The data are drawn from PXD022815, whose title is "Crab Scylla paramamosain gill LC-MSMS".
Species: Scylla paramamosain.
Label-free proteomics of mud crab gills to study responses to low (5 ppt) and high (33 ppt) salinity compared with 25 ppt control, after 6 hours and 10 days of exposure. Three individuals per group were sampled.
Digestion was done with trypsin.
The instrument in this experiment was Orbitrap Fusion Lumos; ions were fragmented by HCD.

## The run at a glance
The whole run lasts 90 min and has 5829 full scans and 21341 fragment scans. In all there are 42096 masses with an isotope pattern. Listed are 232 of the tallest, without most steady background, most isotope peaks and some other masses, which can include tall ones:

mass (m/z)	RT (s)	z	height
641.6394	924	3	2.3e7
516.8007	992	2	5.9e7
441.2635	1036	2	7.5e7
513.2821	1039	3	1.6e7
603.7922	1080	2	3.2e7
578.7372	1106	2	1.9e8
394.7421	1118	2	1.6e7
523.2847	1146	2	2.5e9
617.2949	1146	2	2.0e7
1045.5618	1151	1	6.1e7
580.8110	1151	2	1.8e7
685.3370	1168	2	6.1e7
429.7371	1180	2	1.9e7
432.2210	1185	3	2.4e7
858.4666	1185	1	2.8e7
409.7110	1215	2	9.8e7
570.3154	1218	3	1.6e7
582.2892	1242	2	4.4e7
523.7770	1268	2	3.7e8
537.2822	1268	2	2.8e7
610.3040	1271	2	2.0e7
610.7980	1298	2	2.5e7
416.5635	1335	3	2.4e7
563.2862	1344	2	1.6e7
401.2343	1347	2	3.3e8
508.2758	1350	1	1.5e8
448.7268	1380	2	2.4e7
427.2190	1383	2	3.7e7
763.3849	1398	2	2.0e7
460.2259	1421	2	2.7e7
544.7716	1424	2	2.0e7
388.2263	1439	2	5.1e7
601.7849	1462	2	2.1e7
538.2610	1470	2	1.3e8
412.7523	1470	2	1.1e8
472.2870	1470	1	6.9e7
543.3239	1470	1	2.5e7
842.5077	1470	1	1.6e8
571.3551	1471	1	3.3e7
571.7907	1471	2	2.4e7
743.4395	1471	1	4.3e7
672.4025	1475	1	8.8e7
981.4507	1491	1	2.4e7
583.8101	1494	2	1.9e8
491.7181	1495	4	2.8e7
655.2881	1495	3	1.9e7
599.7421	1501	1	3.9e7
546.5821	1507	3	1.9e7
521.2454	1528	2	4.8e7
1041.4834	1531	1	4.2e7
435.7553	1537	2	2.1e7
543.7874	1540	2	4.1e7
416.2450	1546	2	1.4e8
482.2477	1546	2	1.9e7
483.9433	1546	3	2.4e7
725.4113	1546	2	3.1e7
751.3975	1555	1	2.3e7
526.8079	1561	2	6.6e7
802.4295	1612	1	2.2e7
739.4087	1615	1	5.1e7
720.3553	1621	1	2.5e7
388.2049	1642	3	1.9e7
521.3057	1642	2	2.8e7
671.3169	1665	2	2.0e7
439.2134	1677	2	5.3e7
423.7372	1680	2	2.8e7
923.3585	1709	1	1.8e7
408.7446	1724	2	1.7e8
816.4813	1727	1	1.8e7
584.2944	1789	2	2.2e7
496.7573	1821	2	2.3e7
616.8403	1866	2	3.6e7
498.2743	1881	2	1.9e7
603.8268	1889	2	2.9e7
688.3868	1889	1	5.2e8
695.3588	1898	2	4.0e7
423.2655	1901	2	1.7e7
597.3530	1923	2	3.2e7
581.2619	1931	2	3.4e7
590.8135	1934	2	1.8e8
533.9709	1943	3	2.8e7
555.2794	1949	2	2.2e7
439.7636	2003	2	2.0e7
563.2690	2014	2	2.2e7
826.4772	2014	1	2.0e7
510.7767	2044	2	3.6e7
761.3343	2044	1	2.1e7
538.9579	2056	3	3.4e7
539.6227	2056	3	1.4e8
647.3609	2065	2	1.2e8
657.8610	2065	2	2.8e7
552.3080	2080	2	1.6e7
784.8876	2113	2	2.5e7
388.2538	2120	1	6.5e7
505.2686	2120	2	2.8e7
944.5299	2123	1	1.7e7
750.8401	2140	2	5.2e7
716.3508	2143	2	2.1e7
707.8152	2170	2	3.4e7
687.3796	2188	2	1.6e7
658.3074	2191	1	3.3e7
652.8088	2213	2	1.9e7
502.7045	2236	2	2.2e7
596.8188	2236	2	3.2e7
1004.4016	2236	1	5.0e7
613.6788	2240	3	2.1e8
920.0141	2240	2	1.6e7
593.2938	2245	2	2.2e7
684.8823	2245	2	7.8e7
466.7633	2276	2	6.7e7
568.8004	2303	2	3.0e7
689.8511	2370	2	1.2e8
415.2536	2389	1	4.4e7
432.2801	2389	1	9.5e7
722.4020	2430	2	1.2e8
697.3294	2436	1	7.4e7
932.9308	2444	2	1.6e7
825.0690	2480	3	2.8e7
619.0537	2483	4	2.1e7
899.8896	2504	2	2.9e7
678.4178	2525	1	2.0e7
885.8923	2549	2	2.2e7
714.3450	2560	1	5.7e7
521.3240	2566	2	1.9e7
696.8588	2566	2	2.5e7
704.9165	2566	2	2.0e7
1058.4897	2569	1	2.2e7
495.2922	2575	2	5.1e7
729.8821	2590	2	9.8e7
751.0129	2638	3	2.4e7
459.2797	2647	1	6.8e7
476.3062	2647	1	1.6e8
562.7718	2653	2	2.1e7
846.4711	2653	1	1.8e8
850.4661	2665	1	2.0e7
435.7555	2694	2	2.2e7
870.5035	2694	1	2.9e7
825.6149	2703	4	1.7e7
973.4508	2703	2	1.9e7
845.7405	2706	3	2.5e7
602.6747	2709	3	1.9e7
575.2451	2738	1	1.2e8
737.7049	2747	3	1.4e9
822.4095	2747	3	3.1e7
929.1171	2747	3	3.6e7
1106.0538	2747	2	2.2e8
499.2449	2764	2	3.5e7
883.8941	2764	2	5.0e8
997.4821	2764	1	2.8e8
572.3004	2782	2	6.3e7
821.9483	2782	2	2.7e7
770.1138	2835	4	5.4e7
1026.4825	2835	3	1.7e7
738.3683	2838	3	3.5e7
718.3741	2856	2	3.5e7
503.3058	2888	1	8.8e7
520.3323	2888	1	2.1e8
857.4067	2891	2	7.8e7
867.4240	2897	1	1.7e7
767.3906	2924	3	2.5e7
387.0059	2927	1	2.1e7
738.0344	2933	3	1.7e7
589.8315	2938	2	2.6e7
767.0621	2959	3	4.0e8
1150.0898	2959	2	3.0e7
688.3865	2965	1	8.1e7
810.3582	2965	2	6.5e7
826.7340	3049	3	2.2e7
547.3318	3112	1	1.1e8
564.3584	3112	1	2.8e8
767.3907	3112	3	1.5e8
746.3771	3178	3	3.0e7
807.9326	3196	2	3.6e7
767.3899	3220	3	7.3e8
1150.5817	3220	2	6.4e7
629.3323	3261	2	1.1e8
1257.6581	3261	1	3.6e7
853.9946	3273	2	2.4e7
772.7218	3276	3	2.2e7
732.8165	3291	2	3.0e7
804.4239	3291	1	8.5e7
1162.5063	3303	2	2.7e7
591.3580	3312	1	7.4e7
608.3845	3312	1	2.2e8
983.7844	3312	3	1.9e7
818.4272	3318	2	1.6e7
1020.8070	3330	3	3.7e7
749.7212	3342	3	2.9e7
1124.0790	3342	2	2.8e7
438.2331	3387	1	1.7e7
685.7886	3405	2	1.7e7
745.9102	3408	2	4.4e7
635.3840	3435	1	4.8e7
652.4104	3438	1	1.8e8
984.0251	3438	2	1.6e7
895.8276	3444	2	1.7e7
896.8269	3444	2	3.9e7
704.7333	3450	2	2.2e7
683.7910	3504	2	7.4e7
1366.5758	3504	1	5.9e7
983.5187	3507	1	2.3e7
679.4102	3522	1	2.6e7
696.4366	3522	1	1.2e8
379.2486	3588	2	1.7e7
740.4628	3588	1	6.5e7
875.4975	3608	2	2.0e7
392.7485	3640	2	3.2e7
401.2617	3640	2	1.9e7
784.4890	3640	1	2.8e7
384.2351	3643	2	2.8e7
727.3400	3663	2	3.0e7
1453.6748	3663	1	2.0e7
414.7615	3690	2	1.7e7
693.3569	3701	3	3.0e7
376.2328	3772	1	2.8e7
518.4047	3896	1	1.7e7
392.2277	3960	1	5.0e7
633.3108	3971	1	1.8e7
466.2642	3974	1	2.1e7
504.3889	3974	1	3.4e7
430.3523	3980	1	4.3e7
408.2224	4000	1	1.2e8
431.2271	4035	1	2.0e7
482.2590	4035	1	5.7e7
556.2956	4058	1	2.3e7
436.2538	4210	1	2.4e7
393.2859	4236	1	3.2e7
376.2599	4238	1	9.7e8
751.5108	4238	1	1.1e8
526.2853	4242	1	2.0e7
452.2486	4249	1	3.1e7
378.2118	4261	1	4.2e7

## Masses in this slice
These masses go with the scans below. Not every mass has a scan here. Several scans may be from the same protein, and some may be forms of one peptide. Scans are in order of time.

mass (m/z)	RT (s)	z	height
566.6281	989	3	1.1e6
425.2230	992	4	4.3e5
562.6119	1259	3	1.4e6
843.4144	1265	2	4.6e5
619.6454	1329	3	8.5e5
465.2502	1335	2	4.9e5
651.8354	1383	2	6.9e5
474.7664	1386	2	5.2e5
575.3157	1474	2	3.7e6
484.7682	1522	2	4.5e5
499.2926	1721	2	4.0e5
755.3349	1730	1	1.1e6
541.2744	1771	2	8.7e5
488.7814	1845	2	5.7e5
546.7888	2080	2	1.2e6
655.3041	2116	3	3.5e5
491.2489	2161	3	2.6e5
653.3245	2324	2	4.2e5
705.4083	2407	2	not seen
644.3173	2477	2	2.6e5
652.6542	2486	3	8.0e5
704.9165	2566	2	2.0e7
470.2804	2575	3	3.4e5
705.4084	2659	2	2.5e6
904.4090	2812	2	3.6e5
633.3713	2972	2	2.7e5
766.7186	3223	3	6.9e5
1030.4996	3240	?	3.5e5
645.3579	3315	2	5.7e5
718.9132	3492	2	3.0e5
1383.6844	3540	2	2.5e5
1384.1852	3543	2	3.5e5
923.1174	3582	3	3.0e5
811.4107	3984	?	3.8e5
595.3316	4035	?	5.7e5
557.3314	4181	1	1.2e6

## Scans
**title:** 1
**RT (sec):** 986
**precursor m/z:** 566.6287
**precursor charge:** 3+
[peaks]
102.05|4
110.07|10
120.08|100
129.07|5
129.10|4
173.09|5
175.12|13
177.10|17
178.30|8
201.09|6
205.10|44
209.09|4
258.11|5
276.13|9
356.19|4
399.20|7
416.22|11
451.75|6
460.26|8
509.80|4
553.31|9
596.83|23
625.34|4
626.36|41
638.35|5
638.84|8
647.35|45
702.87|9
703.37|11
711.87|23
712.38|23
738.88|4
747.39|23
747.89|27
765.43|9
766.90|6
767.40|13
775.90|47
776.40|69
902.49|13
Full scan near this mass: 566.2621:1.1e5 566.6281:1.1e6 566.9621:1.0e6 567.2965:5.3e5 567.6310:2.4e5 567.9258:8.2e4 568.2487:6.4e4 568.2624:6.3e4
Identified fragments:
y1 +R	175.12
y4 +PSG	416.22
y6 +PL	626.36
y8^2+ +HR	460.26
y9^2+ +V	509.80
y10^2+ +S	553.31
y11^2+ +S	596.83
y12^2+ +T	647.35
y13^2+ +E	711.87
y14^2+ +A	747.39
y15^2+ +G	775.90
b2 +FG	205.10
b3 +A	276.13
y4-NH3	399.20
y7-NH3	765.43
y8-NH3	902.49
y8-NH3^2+	451.75
y12-H2O^2+	638.35
y12-NH3^2+	638.84
y13-H2O^2+	702.87
y14-NH3^2+	738.88
y15-H2O^2+	766.90
y15-NH3^2+	767.40
a2	177.10
internal GA	129.07
internal AE-CO	173.09
internal AE	201.09
internal GAE	258.11
Imm-E	102.05
Imm-H	110.07
Imm-F	120.08
y13-H2O^2+ isotope	703.37
y13^2+ isotope	712.38
y14^2+ isotope	747.89
y15^2+ isotope	776.40
Peptide call: FGAETSSVHRPLPSGR - secure, 99%
Protein: Peptidase S1 domain-containing protein (O3P69_012142, A0AAW0TBV6)

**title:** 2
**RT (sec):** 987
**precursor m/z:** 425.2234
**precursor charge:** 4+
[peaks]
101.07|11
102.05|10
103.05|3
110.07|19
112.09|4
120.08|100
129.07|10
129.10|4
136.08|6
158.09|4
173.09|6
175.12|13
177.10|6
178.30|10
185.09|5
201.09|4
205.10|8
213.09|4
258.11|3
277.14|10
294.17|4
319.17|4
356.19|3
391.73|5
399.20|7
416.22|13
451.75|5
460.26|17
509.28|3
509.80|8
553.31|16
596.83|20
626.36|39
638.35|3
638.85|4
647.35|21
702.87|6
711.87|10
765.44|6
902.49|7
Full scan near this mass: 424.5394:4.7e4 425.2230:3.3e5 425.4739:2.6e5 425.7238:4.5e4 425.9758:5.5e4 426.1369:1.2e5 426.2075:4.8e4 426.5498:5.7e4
The same neutral mass as scan 1, in a different charge state and at about the same time. Shared peaks include that scan's y4, y6, y8^2+, y9^2+, y10^2+, y11^2+, y12^2+ and y13^2+.
Identified fragments:
y1 +R	175.12
y3 +SG	319.17
y4 +P	416.22
y6 +PL	626.36
y7^2+ +R	391.73
y8^2+ +H	460.26
y9^2+ +V	509.80
y10^2+ +S	553.31
y11^2+ +S	596.83
y12^2+ +T	647.35
y13^2+ +E	711.87
b2 +FG	205.10
y1-NH3	158.09
y4-NH3	399.20
y7-NH3	765.44
y8-NH3	902.49
y8-NH3^2+	451.75
y12-H2O^2+	638.35
y12-NH3^2+	638.85
y13-H2O^2+	702.87
a2	177.10
internal GA-CO	101.07
internal GA	129.07
internal AE-CO	173.09
internal PS	185.09
internal AE	201.09
internal GAE	258.11
internal HR	294.17
Imm-E	102.05
Imm-H	110.07
Imm-R-NH3	112.09
Imm-F	120.08
Peptide call: FGAETSSVHRPLPSGR - secure, 99%
Protein: Peptidase S1 domain-containing protein (O3P69_012142, A0AAW0TBV6)

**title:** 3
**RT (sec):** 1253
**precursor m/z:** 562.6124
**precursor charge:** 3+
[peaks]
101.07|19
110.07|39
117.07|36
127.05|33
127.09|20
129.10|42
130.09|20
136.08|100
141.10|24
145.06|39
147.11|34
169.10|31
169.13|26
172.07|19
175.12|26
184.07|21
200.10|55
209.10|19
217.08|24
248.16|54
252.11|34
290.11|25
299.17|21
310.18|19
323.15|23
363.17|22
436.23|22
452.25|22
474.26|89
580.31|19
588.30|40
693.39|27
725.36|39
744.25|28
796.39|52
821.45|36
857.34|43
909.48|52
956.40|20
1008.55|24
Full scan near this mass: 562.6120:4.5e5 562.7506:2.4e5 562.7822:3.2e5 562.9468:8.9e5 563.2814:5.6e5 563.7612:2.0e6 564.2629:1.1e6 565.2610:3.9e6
Identified fragments:
y1 +K	147.11
y2 +T	248.16
y4 +PE	474.26
y5 +N	588.30
y6 +H	725.36
y7 +A	796.39
y8 +I	909.48
y9 +V	1008.55
b2 +GS	145.06
y1-H2O	129.10
y1-NH3	130.09
b2-H2O	127.05
b3-H2O	184.07
a2	117.07
internal GN	172.07
internal AQ	200.10
internal AH	209.10
internal HN	252.11
internal AQV	299.17
internal AHN	323.15
internal YAQ	363.17
internal IAHN	436.23
Imm-Q	101.07
Imm-H	110.07
Imm-Y	136.08
Peptide call: GSGNYAQVIAHNPETK - secure, 99%
Protein: Large ribosomal subunit protein uL2 (O3P69_019233, A0AAW0SVU7)

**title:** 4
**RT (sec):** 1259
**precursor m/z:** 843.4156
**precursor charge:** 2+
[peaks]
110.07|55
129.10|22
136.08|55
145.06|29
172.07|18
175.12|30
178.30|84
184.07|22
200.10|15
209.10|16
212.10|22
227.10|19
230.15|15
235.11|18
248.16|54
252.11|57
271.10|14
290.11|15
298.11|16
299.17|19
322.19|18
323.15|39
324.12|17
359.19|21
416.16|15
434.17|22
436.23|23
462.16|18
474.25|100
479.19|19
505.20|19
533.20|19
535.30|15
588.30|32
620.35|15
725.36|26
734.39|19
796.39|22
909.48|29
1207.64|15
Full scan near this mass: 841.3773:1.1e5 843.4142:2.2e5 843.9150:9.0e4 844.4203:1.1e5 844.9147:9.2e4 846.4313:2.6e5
Same neutral mass as scan 3, at another charge and at about the same time. Shared peaks include that scan's b2, y2, y4, y5, y6, y7 and y8.
Identified fragments:
y2 +TK	248.16
y4 +PE	474.25
y5 +N	588.30
y6 +H	725.36
y7 +A	796.39
y8 +I	909.48
y11 +AQV	1207.64
b2 +GS	145.06
b5 +GNY	479.19
y1-H2O	129.10
y2-H2O	230.15
y3-H2O	359.19
b3-H2O	184.07
b4-H2O	298.11
b5-NH3	462.16
b6-NH3	533.20
internal GN	172.07
internal AQ	200.10
internal AH	209.10
internal NP	212.10
internal PE	227.10
internal YA	235.11
internal HN	252.11
internal AQV	299.17
internal IAH	322.19
internal AHN	323.15
internal IAHN	436.23
Imm-H	110.07
Imm-Y	136.08
Peptide call: GSGNYAQVIAHNPETK - secure, 99%
Protein: Large ribosomal subunit protein uL2 (O3P69_019233, A0AAW0SVU7)

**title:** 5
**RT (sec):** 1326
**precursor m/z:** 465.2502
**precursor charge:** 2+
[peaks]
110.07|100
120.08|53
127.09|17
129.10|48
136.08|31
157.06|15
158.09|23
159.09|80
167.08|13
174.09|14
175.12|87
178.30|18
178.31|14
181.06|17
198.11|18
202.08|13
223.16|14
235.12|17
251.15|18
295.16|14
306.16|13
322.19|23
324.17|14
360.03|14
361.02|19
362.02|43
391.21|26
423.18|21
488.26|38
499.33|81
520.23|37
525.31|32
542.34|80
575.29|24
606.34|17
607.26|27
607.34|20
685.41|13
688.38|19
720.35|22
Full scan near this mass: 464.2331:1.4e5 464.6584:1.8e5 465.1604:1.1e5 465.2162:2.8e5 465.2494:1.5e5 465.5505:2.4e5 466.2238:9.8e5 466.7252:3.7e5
Identified fragments:
y1 +R	175.12
y4 +PK(+43.01)V	542.34
b2 +NS	202.08
y1-NH3	158.09
y4-NH3	525.31
a2	174.09
Imm-W	159.09
Peptide call: NSWPK(+43.01)VR - probable, 85%
Protein: Large ribosomal subunit protein uL2 (O3P69_019233, A0AAW0SVU7)

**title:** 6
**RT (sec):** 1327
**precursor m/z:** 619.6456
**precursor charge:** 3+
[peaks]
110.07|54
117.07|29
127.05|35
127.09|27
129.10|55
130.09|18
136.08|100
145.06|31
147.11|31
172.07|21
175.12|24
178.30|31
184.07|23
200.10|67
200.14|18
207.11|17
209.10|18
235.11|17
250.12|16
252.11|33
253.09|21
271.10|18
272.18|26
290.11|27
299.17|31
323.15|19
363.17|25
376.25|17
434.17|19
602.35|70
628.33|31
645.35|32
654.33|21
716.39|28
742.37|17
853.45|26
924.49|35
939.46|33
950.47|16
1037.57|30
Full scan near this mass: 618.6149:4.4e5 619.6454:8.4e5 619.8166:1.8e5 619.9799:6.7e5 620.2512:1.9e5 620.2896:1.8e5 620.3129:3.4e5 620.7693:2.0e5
Identified fragments: nothing assigned
Peptide call: unassigned

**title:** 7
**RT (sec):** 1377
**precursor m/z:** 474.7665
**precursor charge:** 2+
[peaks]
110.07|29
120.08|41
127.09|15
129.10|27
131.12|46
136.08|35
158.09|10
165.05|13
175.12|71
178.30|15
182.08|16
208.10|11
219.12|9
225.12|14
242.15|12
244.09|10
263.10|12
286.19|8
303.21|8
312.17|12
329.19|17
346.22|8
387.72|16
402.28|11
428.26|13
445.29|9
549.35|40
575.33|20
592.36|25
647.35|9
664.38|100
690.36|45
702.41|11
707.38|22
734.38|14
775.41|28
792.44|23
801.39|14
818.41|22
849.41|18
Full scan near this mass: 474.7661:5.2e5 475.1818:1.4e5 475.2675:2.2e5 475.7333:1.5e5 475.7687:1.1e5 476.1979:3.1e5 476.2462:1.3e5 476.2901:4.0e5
Identified fragments:
y1 +R	175.12
y2 +K	303.21
y3 +V	402.28
y4 +F	549.35
y5 +D	664.38
y6 +Q	792.44
y1-NH3	158.09
y2-NH3	286.19
y5-NH3	647.35
y6-NH3	775.41
a1	129.10
internal QD	244.09
internal DF	263.10
Imm-F	120.08
Peptide call: (+43.01)-LQDFVKR - uncertain, 60%; else LQDFVK(+43.01)R - outside chance, 25%
Protein: GC1qR (O3P69_009135, A0AAW0T964)

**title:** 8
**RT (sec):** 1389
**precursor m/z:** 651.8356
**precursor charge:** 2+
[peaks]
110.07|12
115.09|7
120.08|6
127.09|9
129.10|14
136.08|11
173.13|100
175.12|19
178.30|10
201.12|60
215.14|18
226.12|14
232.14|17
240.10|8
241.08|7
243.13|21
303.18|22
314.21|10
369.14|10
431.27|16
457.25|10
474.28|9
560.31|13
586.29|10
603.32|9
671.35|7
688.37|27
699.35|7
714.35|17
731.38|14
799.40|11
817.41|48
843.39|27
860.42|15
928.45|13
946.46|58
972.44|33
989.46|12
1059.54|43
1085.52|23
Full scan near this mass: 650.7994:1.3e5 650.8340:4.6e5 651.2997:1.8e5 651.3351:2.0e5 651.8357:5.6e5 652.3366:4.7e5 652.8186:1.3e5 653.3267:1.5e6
Identified fragments:
y1 +R	175.12
y2 +G	232.14
y3 +A	303.18
y4 +K	431.27
y5 +E	560.31
y6 +Q	688.37
y7 +E	817.41
y8 +E	946.46
y9 +L	1059.54
y6-NH3	671.35
y7-H2O	799.40
y8-H2O	928.45
b2-H2O	226.12
Peptide call: (+43.01)-SLLEEQEKAGR - uncertain, 45%; else SLLEEQEK(+43.01)AGR - uncertain, 45%
Protein: DJ-1/PfpI domain-containing protein (O3P69_004579, A0AAW0UG84)

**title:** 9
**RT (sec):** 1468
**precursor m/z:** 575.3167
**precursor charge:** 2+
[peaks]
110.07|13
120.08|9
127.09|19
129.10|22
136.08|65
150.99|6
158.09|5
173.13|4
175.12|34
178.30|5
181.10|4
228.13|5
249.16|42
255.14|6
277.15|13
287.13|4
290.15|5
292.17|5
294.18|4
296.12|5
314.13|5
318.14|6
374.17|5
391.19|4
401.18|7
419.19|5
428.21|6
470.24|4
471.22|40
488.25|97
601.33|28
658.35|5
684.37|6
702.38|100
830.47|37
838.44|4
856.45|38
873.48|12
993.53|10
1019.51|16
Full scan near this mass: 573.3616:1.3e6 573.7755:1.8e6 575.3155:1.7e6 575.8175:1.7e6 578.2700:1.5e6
Identified fragments:
y1 +R	175.12
y3 +SE	391.19
y4 +P	488.25
y5 +I	601.33
y6 +T	702.38
y7 +K(+43.01)	873.48
b2 +IY	277.15
y1-NH3	158.09
y2-NH3	287.13
y3-NH3	374.17
y4-H2O	470.24
y4-NH3	471.22
y5-H2O^2+	292.17
y6-H2O	684.37
y7-NH3	856.45
y8-NH3	1019.51
a2	249.16
internal PSE-H2O	296.12
internal PSE	314.13
Imm-Y	136.08
Peptide call: IYK(+43.01)TIPSER - probable, 90%
Protein: NADH dehydrogenase [ubiquinone] 1 alpha subcomplex subunit 13 (O3P69_019298, A0AAW0SZC5)

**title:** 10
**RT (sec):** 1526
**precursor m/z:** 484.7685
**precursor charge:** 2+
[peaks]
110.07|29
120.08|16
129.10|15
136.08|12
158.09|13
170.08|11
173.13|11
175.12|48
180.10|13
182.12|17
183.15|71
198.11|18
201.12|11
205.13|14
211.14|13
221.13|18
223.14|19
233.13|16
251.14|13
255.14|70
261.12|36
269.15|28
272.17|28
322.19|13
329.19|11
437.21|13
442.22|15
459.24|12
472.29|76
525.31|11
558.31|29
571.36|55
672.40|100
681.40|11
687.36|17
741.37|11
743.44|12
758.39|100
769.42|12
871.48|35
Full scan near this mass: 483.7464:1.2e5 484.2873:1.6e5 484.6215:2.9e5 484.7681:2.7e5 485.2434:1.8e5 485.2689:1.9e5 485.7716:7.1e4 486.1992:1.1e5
Identified fragments:
y1 +R	175.12
y2 +F	322.19
y3 +H	459.24
y4 +V	558.31
y5 +E	687.36
y6 +A	758.39
y7 +I	871.48
b2 +PI	211.14
y1-NH3	158.09
y3-NH3	442.22
y6-NH3	741.37
a2	183.15
internal AEVH	437.21
Imm-H	110.07
Imm-F	120.08
Peptide call: PIAEVHFR - secure, 99%
Protein: Large ribosomal subunit protein uL2 (O3P69_019233, A0AAW0SVU7)

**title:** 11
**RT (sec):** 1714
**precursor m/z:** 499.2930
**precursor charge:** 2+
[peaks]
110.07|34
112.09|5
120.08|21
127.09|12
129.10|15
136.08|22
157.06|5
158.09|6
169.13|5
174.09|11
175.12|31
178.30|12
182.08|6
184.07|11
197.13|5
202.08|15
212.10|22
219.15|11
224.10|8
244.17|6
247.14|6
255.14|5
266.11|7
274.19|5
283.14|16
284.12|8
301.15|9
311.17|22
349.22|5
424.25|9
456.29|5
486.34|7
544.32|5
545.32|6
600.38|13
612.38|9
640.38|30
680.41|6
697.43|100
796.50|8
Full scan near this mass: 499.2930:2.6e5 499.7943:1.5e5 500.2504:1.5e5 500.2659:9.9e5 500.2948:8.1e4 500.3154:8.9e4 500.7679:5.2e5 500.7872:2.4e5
Identified fragments:
y1 +R	175.12
y2 +V	274.19
y4 +VL	486.34
y5 +N	600.38
y6 +P	697.43
y6^2+	349.22
y7 +V	796.50
b2 +NS	202.08
b3 +V	301.15
y1-NH3	158.09
y6-NH3	680.41
b2-H2O	184.07
b3-H2O	283.14
b3-NH3	284.12
a2	174.09
internal VP-CO	169.13
internal VP	197.13
internal PN	212.10
internal VPN	311.17
internal PNVL	424.25
Imm-R-NH3	112.09
Peptide call: NSVPNVLVR - secure, 99%
Protein: Uncharacterized protein (O3P69_011227, A0AAW0SUM8)

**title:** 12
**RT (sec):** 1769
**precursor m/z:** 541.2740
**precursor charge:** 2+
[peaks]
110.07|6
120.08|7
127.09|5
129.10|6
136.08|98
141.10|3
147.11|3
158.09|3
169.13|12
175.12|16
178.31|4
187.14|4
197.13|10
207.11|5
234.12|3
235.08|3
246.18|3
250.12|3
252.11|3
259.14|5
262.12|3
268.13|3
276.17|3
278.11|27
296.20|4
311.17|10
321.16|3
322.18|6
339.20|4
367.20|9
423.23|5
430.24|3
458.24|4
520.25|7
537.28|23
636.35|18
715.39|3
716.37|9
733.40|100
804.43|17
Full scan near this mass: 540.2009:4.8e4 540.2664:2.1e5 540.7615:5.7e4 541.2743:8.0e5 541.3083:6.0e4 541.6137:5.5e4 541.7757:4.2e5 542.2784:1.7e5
Identified fragments:
y1 +R	175.12
y2 +T	276.17
y3 +F	423.23
y4 +N	537.28
y5 +V	636.35
y6 +P	733.40
y6^2+	367.20
y7 +A	804.43
b3 +GGY	278.11
y1-NH3	158.09
y2-NH3	259.14
y4-NH3	520.25
y6-H2O	715.39
y6-NH3	716.37
a3	250.12
internal PV-CO	169.13
internal PV	197.13
internal NF-CO	234.12
internal NF	262.12
internal PVN	311.17
internal PVNF	458.24
Imm-F	120.08
Imm-Y	136.08
Peptide call: GGYAPVNFTR - secure, 99%
Protein: NADH dehydrogenase [ubiquinone] 1 alpha subcomplex subunit 13 (O3P69_019298, A0AAW0SZC5)

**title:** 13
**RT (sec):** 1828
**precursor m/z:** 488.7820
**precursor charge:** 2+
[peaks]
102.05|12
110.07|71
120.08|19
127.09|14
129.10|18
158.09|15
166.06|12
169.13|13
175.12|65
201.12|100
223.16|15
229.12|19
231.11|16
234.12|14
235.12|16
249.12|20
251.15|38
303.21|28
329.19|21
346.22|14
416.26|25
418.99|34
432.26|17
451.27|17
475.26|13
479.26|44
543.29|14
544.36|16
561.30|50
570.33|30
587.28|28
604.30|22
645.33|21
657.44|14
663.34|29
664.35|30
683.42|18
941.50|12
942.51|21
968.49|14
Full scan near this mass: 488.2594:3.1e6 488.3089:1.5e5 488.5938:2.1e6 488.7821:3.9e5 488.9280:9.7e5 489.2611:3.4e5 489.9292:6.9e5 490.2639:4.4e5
Identified fragments: nothing assigned
Peptide call: no peptide assigned

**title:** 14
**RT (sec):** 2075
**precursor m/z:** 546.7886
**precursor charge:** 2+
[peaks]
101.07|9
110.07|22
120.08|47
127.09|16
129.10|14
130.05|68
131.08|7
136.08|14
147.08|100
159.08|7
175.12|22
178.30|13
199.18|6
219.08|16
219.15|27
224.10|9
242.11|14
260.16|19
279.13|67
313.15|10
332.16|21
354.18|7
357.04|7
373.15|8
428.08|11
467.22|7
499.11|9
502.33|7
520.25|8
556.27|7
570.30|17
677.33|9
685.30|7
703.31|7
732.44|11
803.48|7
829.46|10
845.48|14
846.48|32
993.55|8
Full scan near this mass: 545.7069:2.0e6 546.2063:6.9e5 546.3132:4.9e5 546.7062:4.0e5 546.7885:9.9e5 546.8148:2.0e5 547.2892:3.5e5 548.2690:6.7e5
Identified fragments:
y1 +Q	147.08
y2 +L	260.16
b2 +AS	159.08
y1-NH3	130.05
b3-H2O	242.11
b4-H2O	313.15
b6-NH3	556.27
b7-NH3	703.31
a2	131.08
internal AM(+15.99)L	332.16
Imm-Q	101.07
Peptide call: ASTAK(+43.01)AM(+15.99)LLQ - uncertain, 40%
Protein: DJ-1/PfpI domain-containing protein (O3P69_004579, A0AAW0UG84), if the peptide is right

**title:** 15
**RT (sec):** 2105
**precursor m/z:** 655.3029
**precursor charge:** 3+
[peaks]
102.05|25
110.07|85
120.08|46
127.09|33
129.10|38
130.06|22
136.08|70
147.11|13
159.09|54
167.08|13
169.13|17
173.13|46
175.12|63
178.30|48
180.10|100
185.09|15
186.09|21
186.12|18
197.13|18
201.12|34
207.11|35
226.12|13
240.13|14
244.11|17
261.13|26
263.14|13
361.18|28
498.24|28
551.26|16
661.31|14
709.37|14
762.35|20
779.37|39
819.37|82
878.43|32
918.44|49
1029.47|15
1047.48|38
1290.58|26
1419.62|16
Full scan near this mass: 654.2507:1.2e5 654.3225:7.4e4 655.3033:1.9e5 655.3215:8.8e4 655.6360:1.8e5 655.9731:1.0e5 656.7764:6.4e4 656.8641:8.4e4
Identified fragments:
y1 +R	175.12
y3 +GE	361.18
y4 +H	498.24
y5 +Y	661.31
y6 +T	762.35
y7 +G	819.37
y8 +V	918.44
y9 +E	1047.48
y11 +GW	1290.58
y12 +E	1419.62
b2 +LM(+15.99)	261.13
y9-H2O	1029.47
b2-CH4SO	197.13
internal AN	186.09
internal GW	244.11
Imm-E	102.05
Imm-H	110.07
Imm-Y	136.08
Imm-W	159.09
Peptide call: LM(+15.99)ANVEGWEVGTYHGER - secure, 99%
Protein: NADH dehydrogenase [ubiquinone] 1 alpha subcomplex subunit 13 (O3P69_019298, A0AAW0SZC5)

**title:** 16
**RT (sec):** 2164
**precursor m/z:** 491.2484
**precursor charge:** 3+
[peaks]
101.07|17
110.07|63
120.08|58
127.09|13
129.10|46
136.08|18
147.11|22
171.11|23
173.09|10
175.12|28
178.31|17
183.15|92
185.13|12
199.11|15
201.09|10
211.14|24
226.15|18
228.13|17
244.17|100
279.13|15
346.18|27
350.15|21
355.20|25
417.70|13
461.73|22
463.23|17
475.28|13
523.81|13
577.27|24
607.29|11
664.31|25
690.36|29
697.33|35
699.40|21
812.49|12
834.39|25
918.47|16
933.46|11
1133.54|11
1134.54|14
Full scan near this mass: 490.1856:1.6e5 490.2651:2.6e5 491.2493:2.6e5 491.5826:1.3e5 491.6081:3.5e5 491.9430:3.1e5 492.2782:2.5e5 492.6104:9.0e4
Identified fragments:
y2 +PY	279.13
y5 +FRD	697.33
y6 +H	834.39
y6^2+	417.70
y7 +V	933.46
y9 +AE	1133.54
a2	101.07
Imm-H	110.07
Imm-F	120.08
Imm-Y	136.08
y9 isotope	1134.54
Peptide call: GAPIAEVHFRDPY - probable, 90%
Protein: Large ribosomal subunit protein uL2 (O3P69_019233, A0AAW0SVU7)

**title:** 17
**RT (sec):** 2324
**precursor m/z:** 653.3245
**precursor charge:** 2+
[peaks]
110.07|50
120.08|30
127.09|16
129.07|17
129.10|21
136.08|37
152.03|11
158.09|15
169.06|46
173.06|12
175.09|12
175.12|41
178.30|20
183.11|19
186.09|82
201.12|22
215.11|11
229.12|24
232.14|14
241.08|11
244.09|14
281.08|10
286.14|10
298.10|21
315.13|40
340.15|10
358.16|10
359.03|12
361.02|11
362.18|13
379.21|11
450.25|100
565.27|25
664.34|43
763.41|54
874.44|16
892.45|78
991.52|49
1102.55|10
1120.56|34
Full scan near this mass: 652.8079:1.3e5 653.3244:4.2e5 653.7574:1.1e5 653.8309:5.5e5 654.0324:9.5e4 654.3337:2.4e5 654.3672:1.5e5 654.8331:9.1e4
Identified fragments:
y1 +R	175.12
y2 +G	232.14
y3 +F	379.21
y4 +A	450.25
y5 +D	565.27
y6 +V	664.34
y7 +V	763.41
y8 +E	892.45
y9 +V	991.52
y10 +E	1120.56
b2 +GQ	186.09
b3 +E	315.13
y2-NH3	215.11
y3-NH3	362.18
y8-H2O	874.44
y10-H2O	1102.55
b2-NH3	169.06
b3-NH3	298.10
a2	158.09
internal EV-CO	201.12
internal EV	229.12
internal VDA	286.14
internal EVE-H2O	340.15
internal EVE	358.16
Imm-F	120.08
Peptide call: GQEVEVVDAFGR - secure, 99%
Protein: Uncharacterized protein (O3P69_011227, A0AAW0SUM8)

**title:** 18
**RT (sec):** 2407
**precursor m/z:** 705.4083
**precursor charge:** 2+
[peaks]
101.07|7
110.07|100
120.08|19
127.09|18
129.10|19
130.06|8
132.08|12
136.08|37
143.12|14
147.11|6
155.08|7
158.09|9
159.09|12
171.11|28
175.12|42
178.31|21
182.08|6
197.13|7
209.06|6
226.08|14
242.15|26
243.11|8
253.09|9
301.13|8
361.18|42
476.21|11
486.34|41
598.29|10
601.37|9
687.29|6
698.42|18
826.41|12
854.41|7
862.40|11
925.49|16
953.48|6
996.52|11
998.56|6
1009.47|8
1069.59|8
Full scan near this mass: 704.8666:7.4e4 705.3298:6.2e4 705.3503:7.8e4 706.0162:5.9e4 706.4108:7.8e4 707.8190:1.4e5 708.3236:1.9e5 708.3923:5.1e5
Identified fragments:
y1 +R	175.12
y4 +VLV	486.34
y5 +N(+0.98)	601.37
y6 +P	698.42
y9 +NSV	998.56
y10 +A	1069.59
b2 +AV	171.11
b3 +A	242.15
y1-NH3	158.09
a2	143.12
Peptide call: AVAVANSVPN(+0.98)VLVR - secure, 99%
Protein: Uncharacterized protein (O3P69_011227, A0AAW0SUM8)

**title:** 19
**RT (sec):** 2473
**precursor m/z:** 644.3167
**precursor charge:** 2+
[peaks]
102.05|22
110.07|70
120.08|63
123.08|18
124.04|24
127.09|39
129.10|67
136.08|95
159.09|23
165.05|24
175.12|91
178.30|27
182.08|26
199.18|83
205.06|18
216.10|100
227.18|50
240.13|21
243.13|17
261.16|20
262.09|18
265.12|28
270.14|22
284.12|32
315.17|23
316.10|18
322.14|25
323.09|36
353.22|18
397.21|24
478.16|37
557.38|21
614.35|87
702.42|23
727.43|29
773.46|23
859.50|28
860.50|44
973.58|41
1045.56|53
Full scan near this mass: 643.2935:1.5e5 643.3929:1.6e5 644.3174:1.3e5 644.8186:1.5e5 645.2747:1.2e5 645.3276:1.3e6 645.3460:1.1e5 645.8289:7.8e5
Identified fragments:
y1 +Y	182.08
b6	702.42
b7 +A	773.46
y2-CH4SO	265.12
y3-CH4SO	322.14
b2-H2O	240.13
b3-H2O	353.22
b5-NH3	614.35
Imm-E	102.05
Imm-F	120.08
Imm-Y	136.08
Peptide call: KELFLAAEGM(+15.99)Y - favoured, 75%
Protein: Large ribosomal subunit protein uL2 (O3P69_019233, A0AAW0SVU7), if the peptide is right

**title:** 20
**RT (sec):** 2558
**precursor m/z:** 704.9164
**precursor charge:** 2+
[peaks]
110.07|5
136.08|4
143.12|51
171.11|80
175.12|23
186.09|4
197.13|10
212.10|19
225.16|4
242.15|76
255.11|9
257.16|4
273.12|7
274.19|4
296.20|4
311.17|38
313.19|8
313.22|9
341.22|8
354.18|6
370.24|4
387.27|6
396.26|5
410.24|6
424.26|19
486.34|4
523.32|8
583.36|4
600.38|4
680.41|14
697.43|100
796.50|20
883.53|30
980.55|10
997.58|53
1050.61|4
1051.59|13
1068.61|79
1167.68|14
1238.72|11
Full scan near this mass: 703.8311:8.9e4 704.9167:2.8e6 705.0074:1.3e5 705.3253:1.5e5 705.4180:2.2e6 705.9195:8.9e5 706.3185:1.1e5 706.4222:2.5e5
Compared with scan 18, the neutral mass is about 0.98 Da lighter. Shared peaks include that scan's b2, b3, y1 and y4. Shifted by that mass: scan 18's y5 to 600.38, y6 to 697.43, y9 to 997.58, y10 to 1068.61.
Identified fragments:
y1 +R	175.12
y2 +V	274.19
y3 +L	387.27
y4 +V	486.34
y5 +N	600.38
y6 +P	697.43
y7 +V	796.50
y8 +S	883.53
y9 +N	997.58
y10 +A	1068.61
y11 +V	1167.68
y12 +A	1238.72
b2 +AV	171.11
b3 +A	242.15
b4 +V	341.22
y2-NH3	257.16
y3-NH3	370.24
y5-NH3	583.36
y6-NH3	680.41
y9-NH3	980.55
y10-H2O	1050.61
y10-NH3	1051.59
a2	143.12
a4	313.22
internal AN	186.09
internal VP	197.13
internal PN	212.10
internal ANS-H2O	255.11
internal ANS	273.12
internal VPN	311.17
internal VPNV	410.24
internal PNVL	424.26
internal PNVLV	523.32
Peptide call: AVAVANSVPNVLVR - secure, 99%
Protein: Uncharacterized protein (O3P69_011227, A0AAW0SUM8)

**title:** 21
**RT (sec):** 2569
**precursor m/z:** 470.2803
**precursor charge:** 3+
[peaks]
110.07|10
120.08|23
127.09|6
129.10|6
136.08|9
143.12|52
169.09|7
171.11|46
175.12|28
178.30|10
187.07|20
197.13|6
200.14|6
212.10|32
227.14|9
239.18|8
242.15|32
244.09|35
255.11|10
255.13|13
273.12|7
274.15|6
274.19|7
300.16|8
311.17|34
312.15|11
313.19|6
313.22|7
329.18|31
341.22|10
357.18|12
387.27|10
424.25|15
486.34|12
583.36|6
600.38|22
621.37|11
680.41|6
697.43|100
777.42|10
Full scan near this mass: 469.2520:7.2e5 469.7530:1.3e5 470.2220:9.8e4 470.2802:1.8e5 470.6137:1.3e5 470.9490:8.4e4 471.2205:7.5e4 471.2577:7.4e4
Same neutral mass as scan 20, in a different charge state and at about the same time. Shared peaks include that scan's b3, b4, y1, y2, y3, y4, y5 and y6.
Identified fragments:
y1 +R	175.12
y2 +V	274.19
y3 +L	387.27
y4 +V	486.34
y5 +N	600.38
y6 +P	697.43
b2 +AV	171.11
b3 +A	242.15
b4 +V	341.22
y5-NH3	583.36
y6-NH3	680.41
a2	143.12
a4	313.22
internal VP	197.13
internal PN	212.10
internal ANS-H2O	255.11
internal ANS	273.12
internal VPN	311.17
internal PNVL	424.25
Peptide call: AVAVANSVPNVLVR - secure, 99%
Protein: Uncharacterized protein (O3P69_011227, A0AAW0SUM8)

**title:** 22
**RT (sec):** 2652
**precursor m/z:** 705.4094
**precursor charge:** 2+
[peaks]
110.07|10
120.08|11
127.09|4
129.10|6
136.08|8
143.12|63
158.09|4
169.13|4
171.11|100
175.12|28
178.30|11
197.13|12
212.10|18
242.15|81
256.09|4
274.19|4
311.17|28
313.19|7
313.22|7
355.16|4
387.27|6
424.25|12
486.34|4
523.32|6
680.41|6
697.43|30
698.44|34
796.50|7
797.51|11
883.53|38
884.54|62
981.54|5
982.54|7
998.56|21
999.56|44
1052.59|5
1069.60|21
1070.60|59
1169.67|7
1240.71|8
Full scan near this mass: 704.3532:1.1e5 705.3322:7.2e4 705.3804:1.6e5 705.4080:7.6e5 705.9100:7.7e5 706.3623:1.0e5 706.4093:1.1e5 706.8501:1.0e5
The same precursor as scan 18, but 4 min later. A modification may sit on another residue here, which would move the fragments between the two sites. Shared peaks include scan 18's b2, b3, y1, y4, y9 and y10.
Identified fragments:
y1 +R	175.12
y2 +V	274.19
y3 +L	387.27
y4 +V	486.34
y6 +PN	697.43
y7 +V	796.50
y8 +S	883.53
y9 +N(+0.98)	998.56
y10 +A	1069.60
b2 +AV	171.11
b3 +A	242.15
y1-NH3	158.09
y6-NH3	680.41
y9-NH3	981.54
a2	143.12
internal VP-CO	169.13
internal VP	197.13
internal PN	212.10
internal VPN	311.17
internal PNVL	424.25
internal PNVLV	523.32
Peptide call: AVAVAN(+0.98)SVPNVLVR - secure, 99%
Protein: Uncharacterized protein (O3P69_011227, A0AAW0SUM8)

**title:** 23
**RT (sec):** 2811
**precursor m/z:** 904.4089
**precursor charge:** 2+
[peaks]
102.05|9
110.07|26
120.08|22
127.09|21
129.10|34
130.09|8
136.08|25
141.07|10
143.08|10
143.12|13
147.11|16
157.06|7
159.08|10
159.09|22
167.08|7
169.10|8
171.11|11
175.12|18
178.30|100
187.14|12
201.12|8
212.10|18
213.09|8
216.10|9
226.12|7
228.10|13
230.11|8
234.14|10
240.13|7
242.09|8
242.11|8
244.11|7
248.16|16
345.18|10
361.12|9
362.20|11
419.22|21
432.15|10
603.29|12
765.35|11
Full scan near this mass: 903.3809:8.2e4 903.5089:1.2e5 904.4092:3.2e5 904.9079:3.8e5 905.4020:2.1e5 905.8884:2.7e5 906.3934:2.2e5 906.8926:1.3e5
Identified fragments: nothing assigned
Peptide call: not identified

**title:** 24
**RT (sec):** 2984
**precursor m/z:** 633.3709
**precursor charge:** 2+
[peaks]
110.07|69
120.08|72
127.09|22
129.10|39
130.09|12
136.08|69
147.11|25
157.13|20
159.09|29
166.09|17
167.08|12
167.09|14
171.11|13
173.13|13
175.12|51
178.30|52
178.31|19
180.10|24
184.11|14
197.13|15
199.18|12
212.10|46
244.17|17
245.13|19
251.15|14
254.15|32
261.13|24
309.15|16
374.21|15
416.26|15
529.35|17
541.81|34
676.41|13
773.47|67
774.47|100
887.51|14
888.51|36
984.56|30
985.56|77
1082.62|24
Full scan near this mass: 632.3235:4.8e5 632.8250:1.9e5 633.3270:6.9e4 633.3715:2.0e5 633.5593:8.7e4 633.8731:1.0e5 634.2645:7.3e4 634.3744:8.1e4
Identified fragments:
y1 +R	175.12
y3 +IQ	416.26
y4 +I	529.35
y5 +F	676.41
y6 +P	773.47
y7 +N	887.51
y8 +P	984.56
a2	157.13
internal PPN	309.15
Imm-F	120.08
Peptide call: ALPPNPFIIQR - secure, 99%
Protein: Uncharacterized protein (O3P69_011227, A0AAW0SUM8)

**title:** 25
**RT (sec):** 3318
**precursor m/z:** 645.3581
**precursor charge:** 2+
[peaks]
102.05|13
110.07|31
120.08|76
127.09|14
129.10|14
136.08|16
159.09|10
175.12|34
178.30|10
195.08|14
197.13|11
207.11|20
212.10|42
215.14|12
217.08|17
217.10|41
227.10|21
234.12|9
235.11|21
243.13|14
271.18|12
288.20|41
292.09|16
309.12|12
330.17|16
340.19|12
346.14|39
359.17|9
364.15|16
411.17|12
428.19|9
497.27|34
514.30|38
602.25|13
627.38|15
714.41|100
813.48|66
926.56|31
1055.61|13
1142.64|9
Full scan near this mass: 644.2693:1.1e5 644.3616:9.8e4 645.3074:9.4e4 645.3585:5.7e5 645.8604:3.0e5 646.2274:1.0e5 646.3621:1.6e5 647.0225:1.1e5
Identified fragments:
y1 +R	175.12
y2 +L	288.20
y4 +PE	514.30
y5 +L	627.38
y6 +S	714.41
y7 +V	813.48
y8 +L	926.56
y9 +E	1055.61
y10 +S	1142.64
b2 +FS	235.11
b3 +E	364.15
y2-NH3	271.18
y4-NH3	497.27
b2-H2O	217.10
b3-H2O	346.14
a2	207.11
internal EL-CO	215.14
internal SE	217.08
internal PE	227.10
internal EL	243.13
internal SEL	330.17
internal LPE	340.19
Imm-E	102.05
Imm-F	120.08
Peptide call: FSELVSLPELR - secure, 99%
Protein: chitinase (O3P69_016939, A0AAW0TT13)

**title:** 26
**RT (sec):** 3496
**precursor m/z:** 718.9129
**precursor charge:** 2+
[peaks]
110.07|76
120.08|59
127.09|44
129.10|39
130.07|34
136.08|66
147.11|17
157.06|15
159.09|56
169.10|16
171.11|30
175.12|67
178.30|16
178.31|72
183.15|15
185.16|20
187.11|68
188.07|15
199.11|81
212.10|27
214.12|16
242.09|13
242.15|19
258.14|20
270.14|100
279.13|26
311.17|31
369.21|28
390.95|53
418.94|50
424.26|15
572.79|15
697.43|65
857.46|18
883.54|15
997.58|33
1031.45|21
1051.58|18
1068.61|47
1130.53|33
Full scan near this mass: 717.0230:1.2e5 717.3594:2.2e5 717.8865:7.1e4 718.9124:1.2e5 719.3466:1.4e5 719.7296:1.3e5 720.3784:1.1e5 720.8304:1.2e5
Against scan 21, this peptide measures about 27.99 Da heavier. The peaks in common include scan 21's y1 and y6. Moved by the same mass: that scan's b2 to 199.11, b3 to 270.14, b4 to 369.21.
Identified fragments:
y1 +R	175.12
y6	697.43
y8 +SV	883.54
y9 +N	997.58
y10 +A	1068.61
b2 +(+27.99)-AV	199.11
b3 +A	270.14
b4 +V	369.21
y10-NH3	1051.58
a2	171.11
a3	242.15
internal VPN	311.17
internal PNVL	424.26
Peptide call: (+27.99)-AVAVANSVPNVLVR - probable, 85%
Protein: Uncharacterized protein (O3P69_011227, A0AAW0SUM8)

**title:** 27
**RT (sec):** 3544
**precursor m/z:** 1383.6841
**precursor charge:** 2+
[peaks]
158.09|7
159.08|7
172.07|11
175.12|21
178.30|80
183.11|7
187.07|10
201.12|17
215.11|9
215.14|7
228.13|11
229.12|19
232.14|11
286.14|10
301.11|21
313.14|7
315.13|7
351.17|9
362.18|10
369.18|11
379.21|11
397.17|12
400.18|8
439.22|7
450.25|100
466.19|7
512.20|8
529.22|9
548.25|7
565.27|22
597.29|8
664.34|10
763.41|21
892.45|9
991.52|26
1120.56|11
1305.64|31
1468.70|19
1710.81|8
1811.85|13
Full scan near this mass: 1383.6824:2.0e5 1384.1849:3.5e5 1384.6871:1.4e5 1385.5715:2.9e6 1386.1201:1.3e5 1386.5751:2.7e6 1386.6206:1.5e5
Against scan 17, the neutral mass is about 1460.72 Da heavier. The peaks in common include scan 17's y3, y4, y5, y6, y7, y8, y9 and y10.
Identified fragments:
y1 +R	175.12
y2 +G	232.14
y3 +F	379.21
y4 +A	450.25
y5 +D	565.27
y6 +V	664.34
y7 +V	763.41
y8 +E	892.45
y9 +V	991.52
y10 +E	1120.56
y12 +GQ	1305.64
y13 +Y	1468.70
y15 +NQ	1710.81
y16 +T	1811.85
b2 +LD	229.12
y1-NH3	158.09
y2-NH3	215.11
y3-NH3	362.18
y5-NH3	548.25
b4-NH3	439.22
a2	201.12
internal GE-CO	159.08
internal NG	172.07
internal GE	187.07
internal TL	215.14
internal LN	228.13
internal GEV	286.14
internal NGE	301.11
internal GQE	315.13
internal DLNG	400.18
Peptide call: LDLNGEVTLTNQYGQEVEVVDAFGR - secure, 99%
Protein: Uncharacterized protein (O3P69_011227, A0AAW0SUM8)

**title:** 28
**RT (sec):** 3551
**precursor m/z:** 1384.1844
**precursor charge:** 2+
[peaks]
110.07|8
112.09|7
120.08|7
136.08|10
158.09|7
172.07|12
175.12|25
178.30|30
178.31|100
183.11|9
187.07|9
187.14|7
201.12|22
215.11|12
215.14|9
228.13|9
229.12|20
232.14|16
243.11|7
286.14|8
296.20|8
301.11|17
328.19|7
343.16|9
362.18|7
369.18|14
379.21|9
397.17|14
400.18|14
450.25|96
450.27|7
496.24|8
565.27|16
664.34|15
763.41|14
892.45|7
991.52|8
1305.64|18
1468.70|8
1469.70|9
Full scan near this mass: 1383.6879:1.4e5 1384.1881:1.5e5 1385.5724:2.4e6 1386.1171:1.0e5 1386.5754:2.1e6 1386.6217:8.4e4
Identified fragments:
y1 +R	175.12
y2 +G	232.14
y3 +F	379.21
y4 +A	450.25
y5 +D	565.27
y6 +V	664.34
y7 +V	763.41
y8 +E	892.45
y9 +V	991.52
y12 +GQE	1305.64
y13 +Y	1468.70
b2 +LD	229.12
y1-NH3	158.09
y2-NH3	215.11
y3-NH3	362.18
b5-NH3	496.24
a2	201.12
internal NG	172.07
internal GE	187.07
internal TL-CO	187.14
internal TL	215.14
internal LN	228.13
internal NQ	243.11
internal GEV	286.14
internal NGE	301.11
internal VEV	328.19
internal DLN	343.16
internal DLNG	400.18
Imm-R-NH3	112.09
Imm-F	120.08
Imm-Y	136.08
y13 isotope	1469.70
Peptide call: LDLNGEVTLTNQYGQEVEVVDAFGR at M+1 - secure, 98%
Protein: Uncharacterized protein (O3P69_011227, A0AAW0SUM8)

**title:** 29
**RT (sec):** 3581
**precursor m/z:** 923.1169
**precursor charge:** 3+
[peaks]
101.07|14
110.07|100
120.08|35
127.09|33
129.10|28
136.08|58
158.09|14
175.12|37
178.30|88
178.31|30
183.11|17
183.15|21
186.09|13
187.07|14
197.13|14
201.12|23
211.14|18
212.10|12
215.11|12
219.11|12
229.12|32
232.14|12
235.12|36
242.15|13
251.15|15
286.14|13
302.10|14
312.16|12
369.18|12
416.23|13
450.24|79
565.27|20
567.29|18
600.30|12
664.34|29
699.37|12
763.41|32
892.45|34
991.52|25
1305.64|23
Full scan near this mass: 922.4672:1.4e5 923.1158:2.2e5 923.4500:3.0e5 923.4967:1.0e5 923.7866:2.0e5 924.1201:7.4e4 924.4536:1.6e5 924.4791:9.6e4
Compared with scan 27, this peptide measures about 0.98 Da heavier. The peaks in common include that scan's y2, y4, y5, y6, y7, y8, y9 and y12.
Identified fragments:
y1 +R	175.12
y2 +G	232.14
y4 +AF	450.24
y5 +D	565.27
y6 +V	664.34
y7 +V	763.41
y8 +E	892.45
y9 +V	991.52
y12 +GQE	1305.64
b2 +LD	229.12
y1-NH3	158.09
y2-NH3	215.11
a2	201.12
internal GQ	186.09
internal GE	187.07
internal AF	219.11
internal LN(+0.98)G	286.14
internal N(+0.98)GE	302.10
Imm-Q	101.07
Imm-F	120.08
Imm-Y	136.08
Peptide call: LDLN(+0.98)GEVTLTNQYGQEVEVVDAFGR - favoured, 70%; else LDLNGEVTLTN(+0.98)QYGQEVEVVDAFGR - outside chance, 15%
Protein: Uncharacterized protein (O3P69_011227, A0AAW0SUM8)

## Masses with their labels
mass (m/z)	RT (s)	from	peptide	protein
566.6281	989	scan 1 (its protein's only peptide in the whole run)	FGAETSSVHRPLPSGR	Peptidase S1 domain-containing protein (A0AAW0TBV6) (rests on one peptide)
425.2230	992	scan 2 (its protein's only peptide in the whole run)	FGAETSSVHRPLPSGR	Peptidase S1 domain-containing protein (A0AAW0TBV6) (rests on one peptide)
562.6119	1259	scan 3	GSGNYAQVIAHNPETK	Large ribosomal subunit protein uL2 (A0AAW0SVU7)
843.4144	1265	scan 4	GSGNYAQVIAHNPETK	Large ribosomal subunit protein uL2 (A0AAW0SVU7)
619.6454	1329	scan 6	no label	-
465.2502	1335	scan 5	NSWPK(+43.01)VR	Large ribosomal subunit protein uL2 (A0AAW0SVU7)
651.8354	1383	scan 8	(+43.01)-SLLEEQEKAGR (site uncertain)	DJ-1/PfpI domain-containing protein (A0AAW0UG84)
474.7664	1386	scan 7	(+43.01)-LQDFVKR (site uncertain)	GC1qR (A0AAW0T964)
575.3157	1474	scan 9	IYK(+43.01)TIPSER	NADH dehydrogenase [ubiquinone] 1 alpha subcomplex subunit 13 (A0AAW0SZC5)
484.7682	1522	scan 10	PIAEVHFR	Large ribosomal subunit protein uL2 (A0AAW0SVU7)
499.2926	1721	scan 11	NSVPNVLVR	Uncharacterized protein (A0AAW0SUM8)
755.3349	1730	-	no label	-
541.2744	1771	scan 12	GGYAPVNFTR	NADH dehydrogenase [ubiquinone] 1 alpha subcomplex subunit 13 (A0AAW0SZC5)
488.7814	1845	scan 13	no label	-
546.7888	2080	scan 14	ASTAK(+43.01)AM(+15.99)LLQ (only a guess)	DJ-1/PfpI domain-containing protein (A0AAW0UG84), if the peptide is right
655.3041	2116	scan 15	LM(+15.99)ANVEGWEVGTYHGER	NADH dehydrogenase [ubiquinone] 1 alpha subcomplex subunit 13 (A0AAW0SZC5)
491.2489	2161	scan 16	GAPIAEVHFRDPY	Large ribosomal subunit protein uL2 (A0AAW0SVU7)
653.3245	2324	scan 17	GQEVEVVDAFGR	Uncharacterized protein (A0AAW0SUM8)
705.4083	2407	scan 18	AVAVANSVPN(+0.98)VLVR	Uncharacterized protein (A0AAW0SUM8)
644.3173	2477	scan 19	KELFLAAEGM(+15.99)Y (uncertain)	Large ribosomal subunit protein uL2 (A0AAW0SVU7), if the peptide is right
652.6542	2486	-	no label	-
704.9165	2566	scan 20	AVAVANSVPNVLVR	Uncharacterized protein (A0AAW0SUM8)
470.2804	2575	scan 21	AVAVANSVPNVLVR	Uncharacterized protein (A0AAW0SUM8)
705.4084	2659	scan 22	AVAVAN(+0.98)SVPNVLVR	Uncharacterized protein (A0AAW0SUM8)
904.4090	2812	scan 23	no label	-
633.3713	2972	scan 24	ALPPNPFIIQR	Uncharacterized protein (A0AAW0SUM8)
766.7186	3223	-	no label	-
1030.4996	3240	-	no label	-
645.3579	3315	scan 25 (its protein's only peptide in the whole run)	FSELVSLPELR	chitinase (A0AAW0TT13) (rests on one peptide)
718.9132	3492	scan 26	(+27.99)-AVAVANSVPNVLVR	Uncharacterized protein (A0AAW0SUM8)
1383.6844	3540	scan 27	LDLNGEVTLTNQYGQEVEVVDAFGR	Uncharacterized protein (A0AAW0SUM8)
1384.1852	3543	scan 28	LDLNGEVTLTNQYGQEVEVVDAFGR at M+1	Uncharacterized protein (A0AAW0SUM8)
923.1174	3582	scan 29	LDLN(+0.98)GEVTLTNQYGQEVEVVDAFGR (uncertain)	Uncharacterized protein (A0AAW0SUM8)
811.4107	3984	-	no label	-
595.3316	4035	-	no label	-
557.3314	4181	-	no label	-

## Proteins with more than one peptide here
- Scans 3, 4, 5, 10 and 16: 4 peptides of Large ribosomal subunit protein uL2 (O3P69_019233, A0AAW0SVU7). These scans cover residues 55-67, 129-144 and 194-200 of its 257 residues. Scan 19 may belong here too.
- Scans 9, 12 and 15: 3 peptides of NADH dehydrogenase [ubiquinone] 1 alpha subcomplex subunit 13 (O3P69_019298, A0AAW0SZC5). These scans cover residues 13-22 and 96-121 of its 128 residues.
- Scans 11, 17, 18, 20, 21, 22, 24, 26, 27, 28 and 29: 5 peptides of Uncharacterized protein (O3P69_011227, A0AAW0SUM8). These scans cover residues 75-124 of its 130 residues.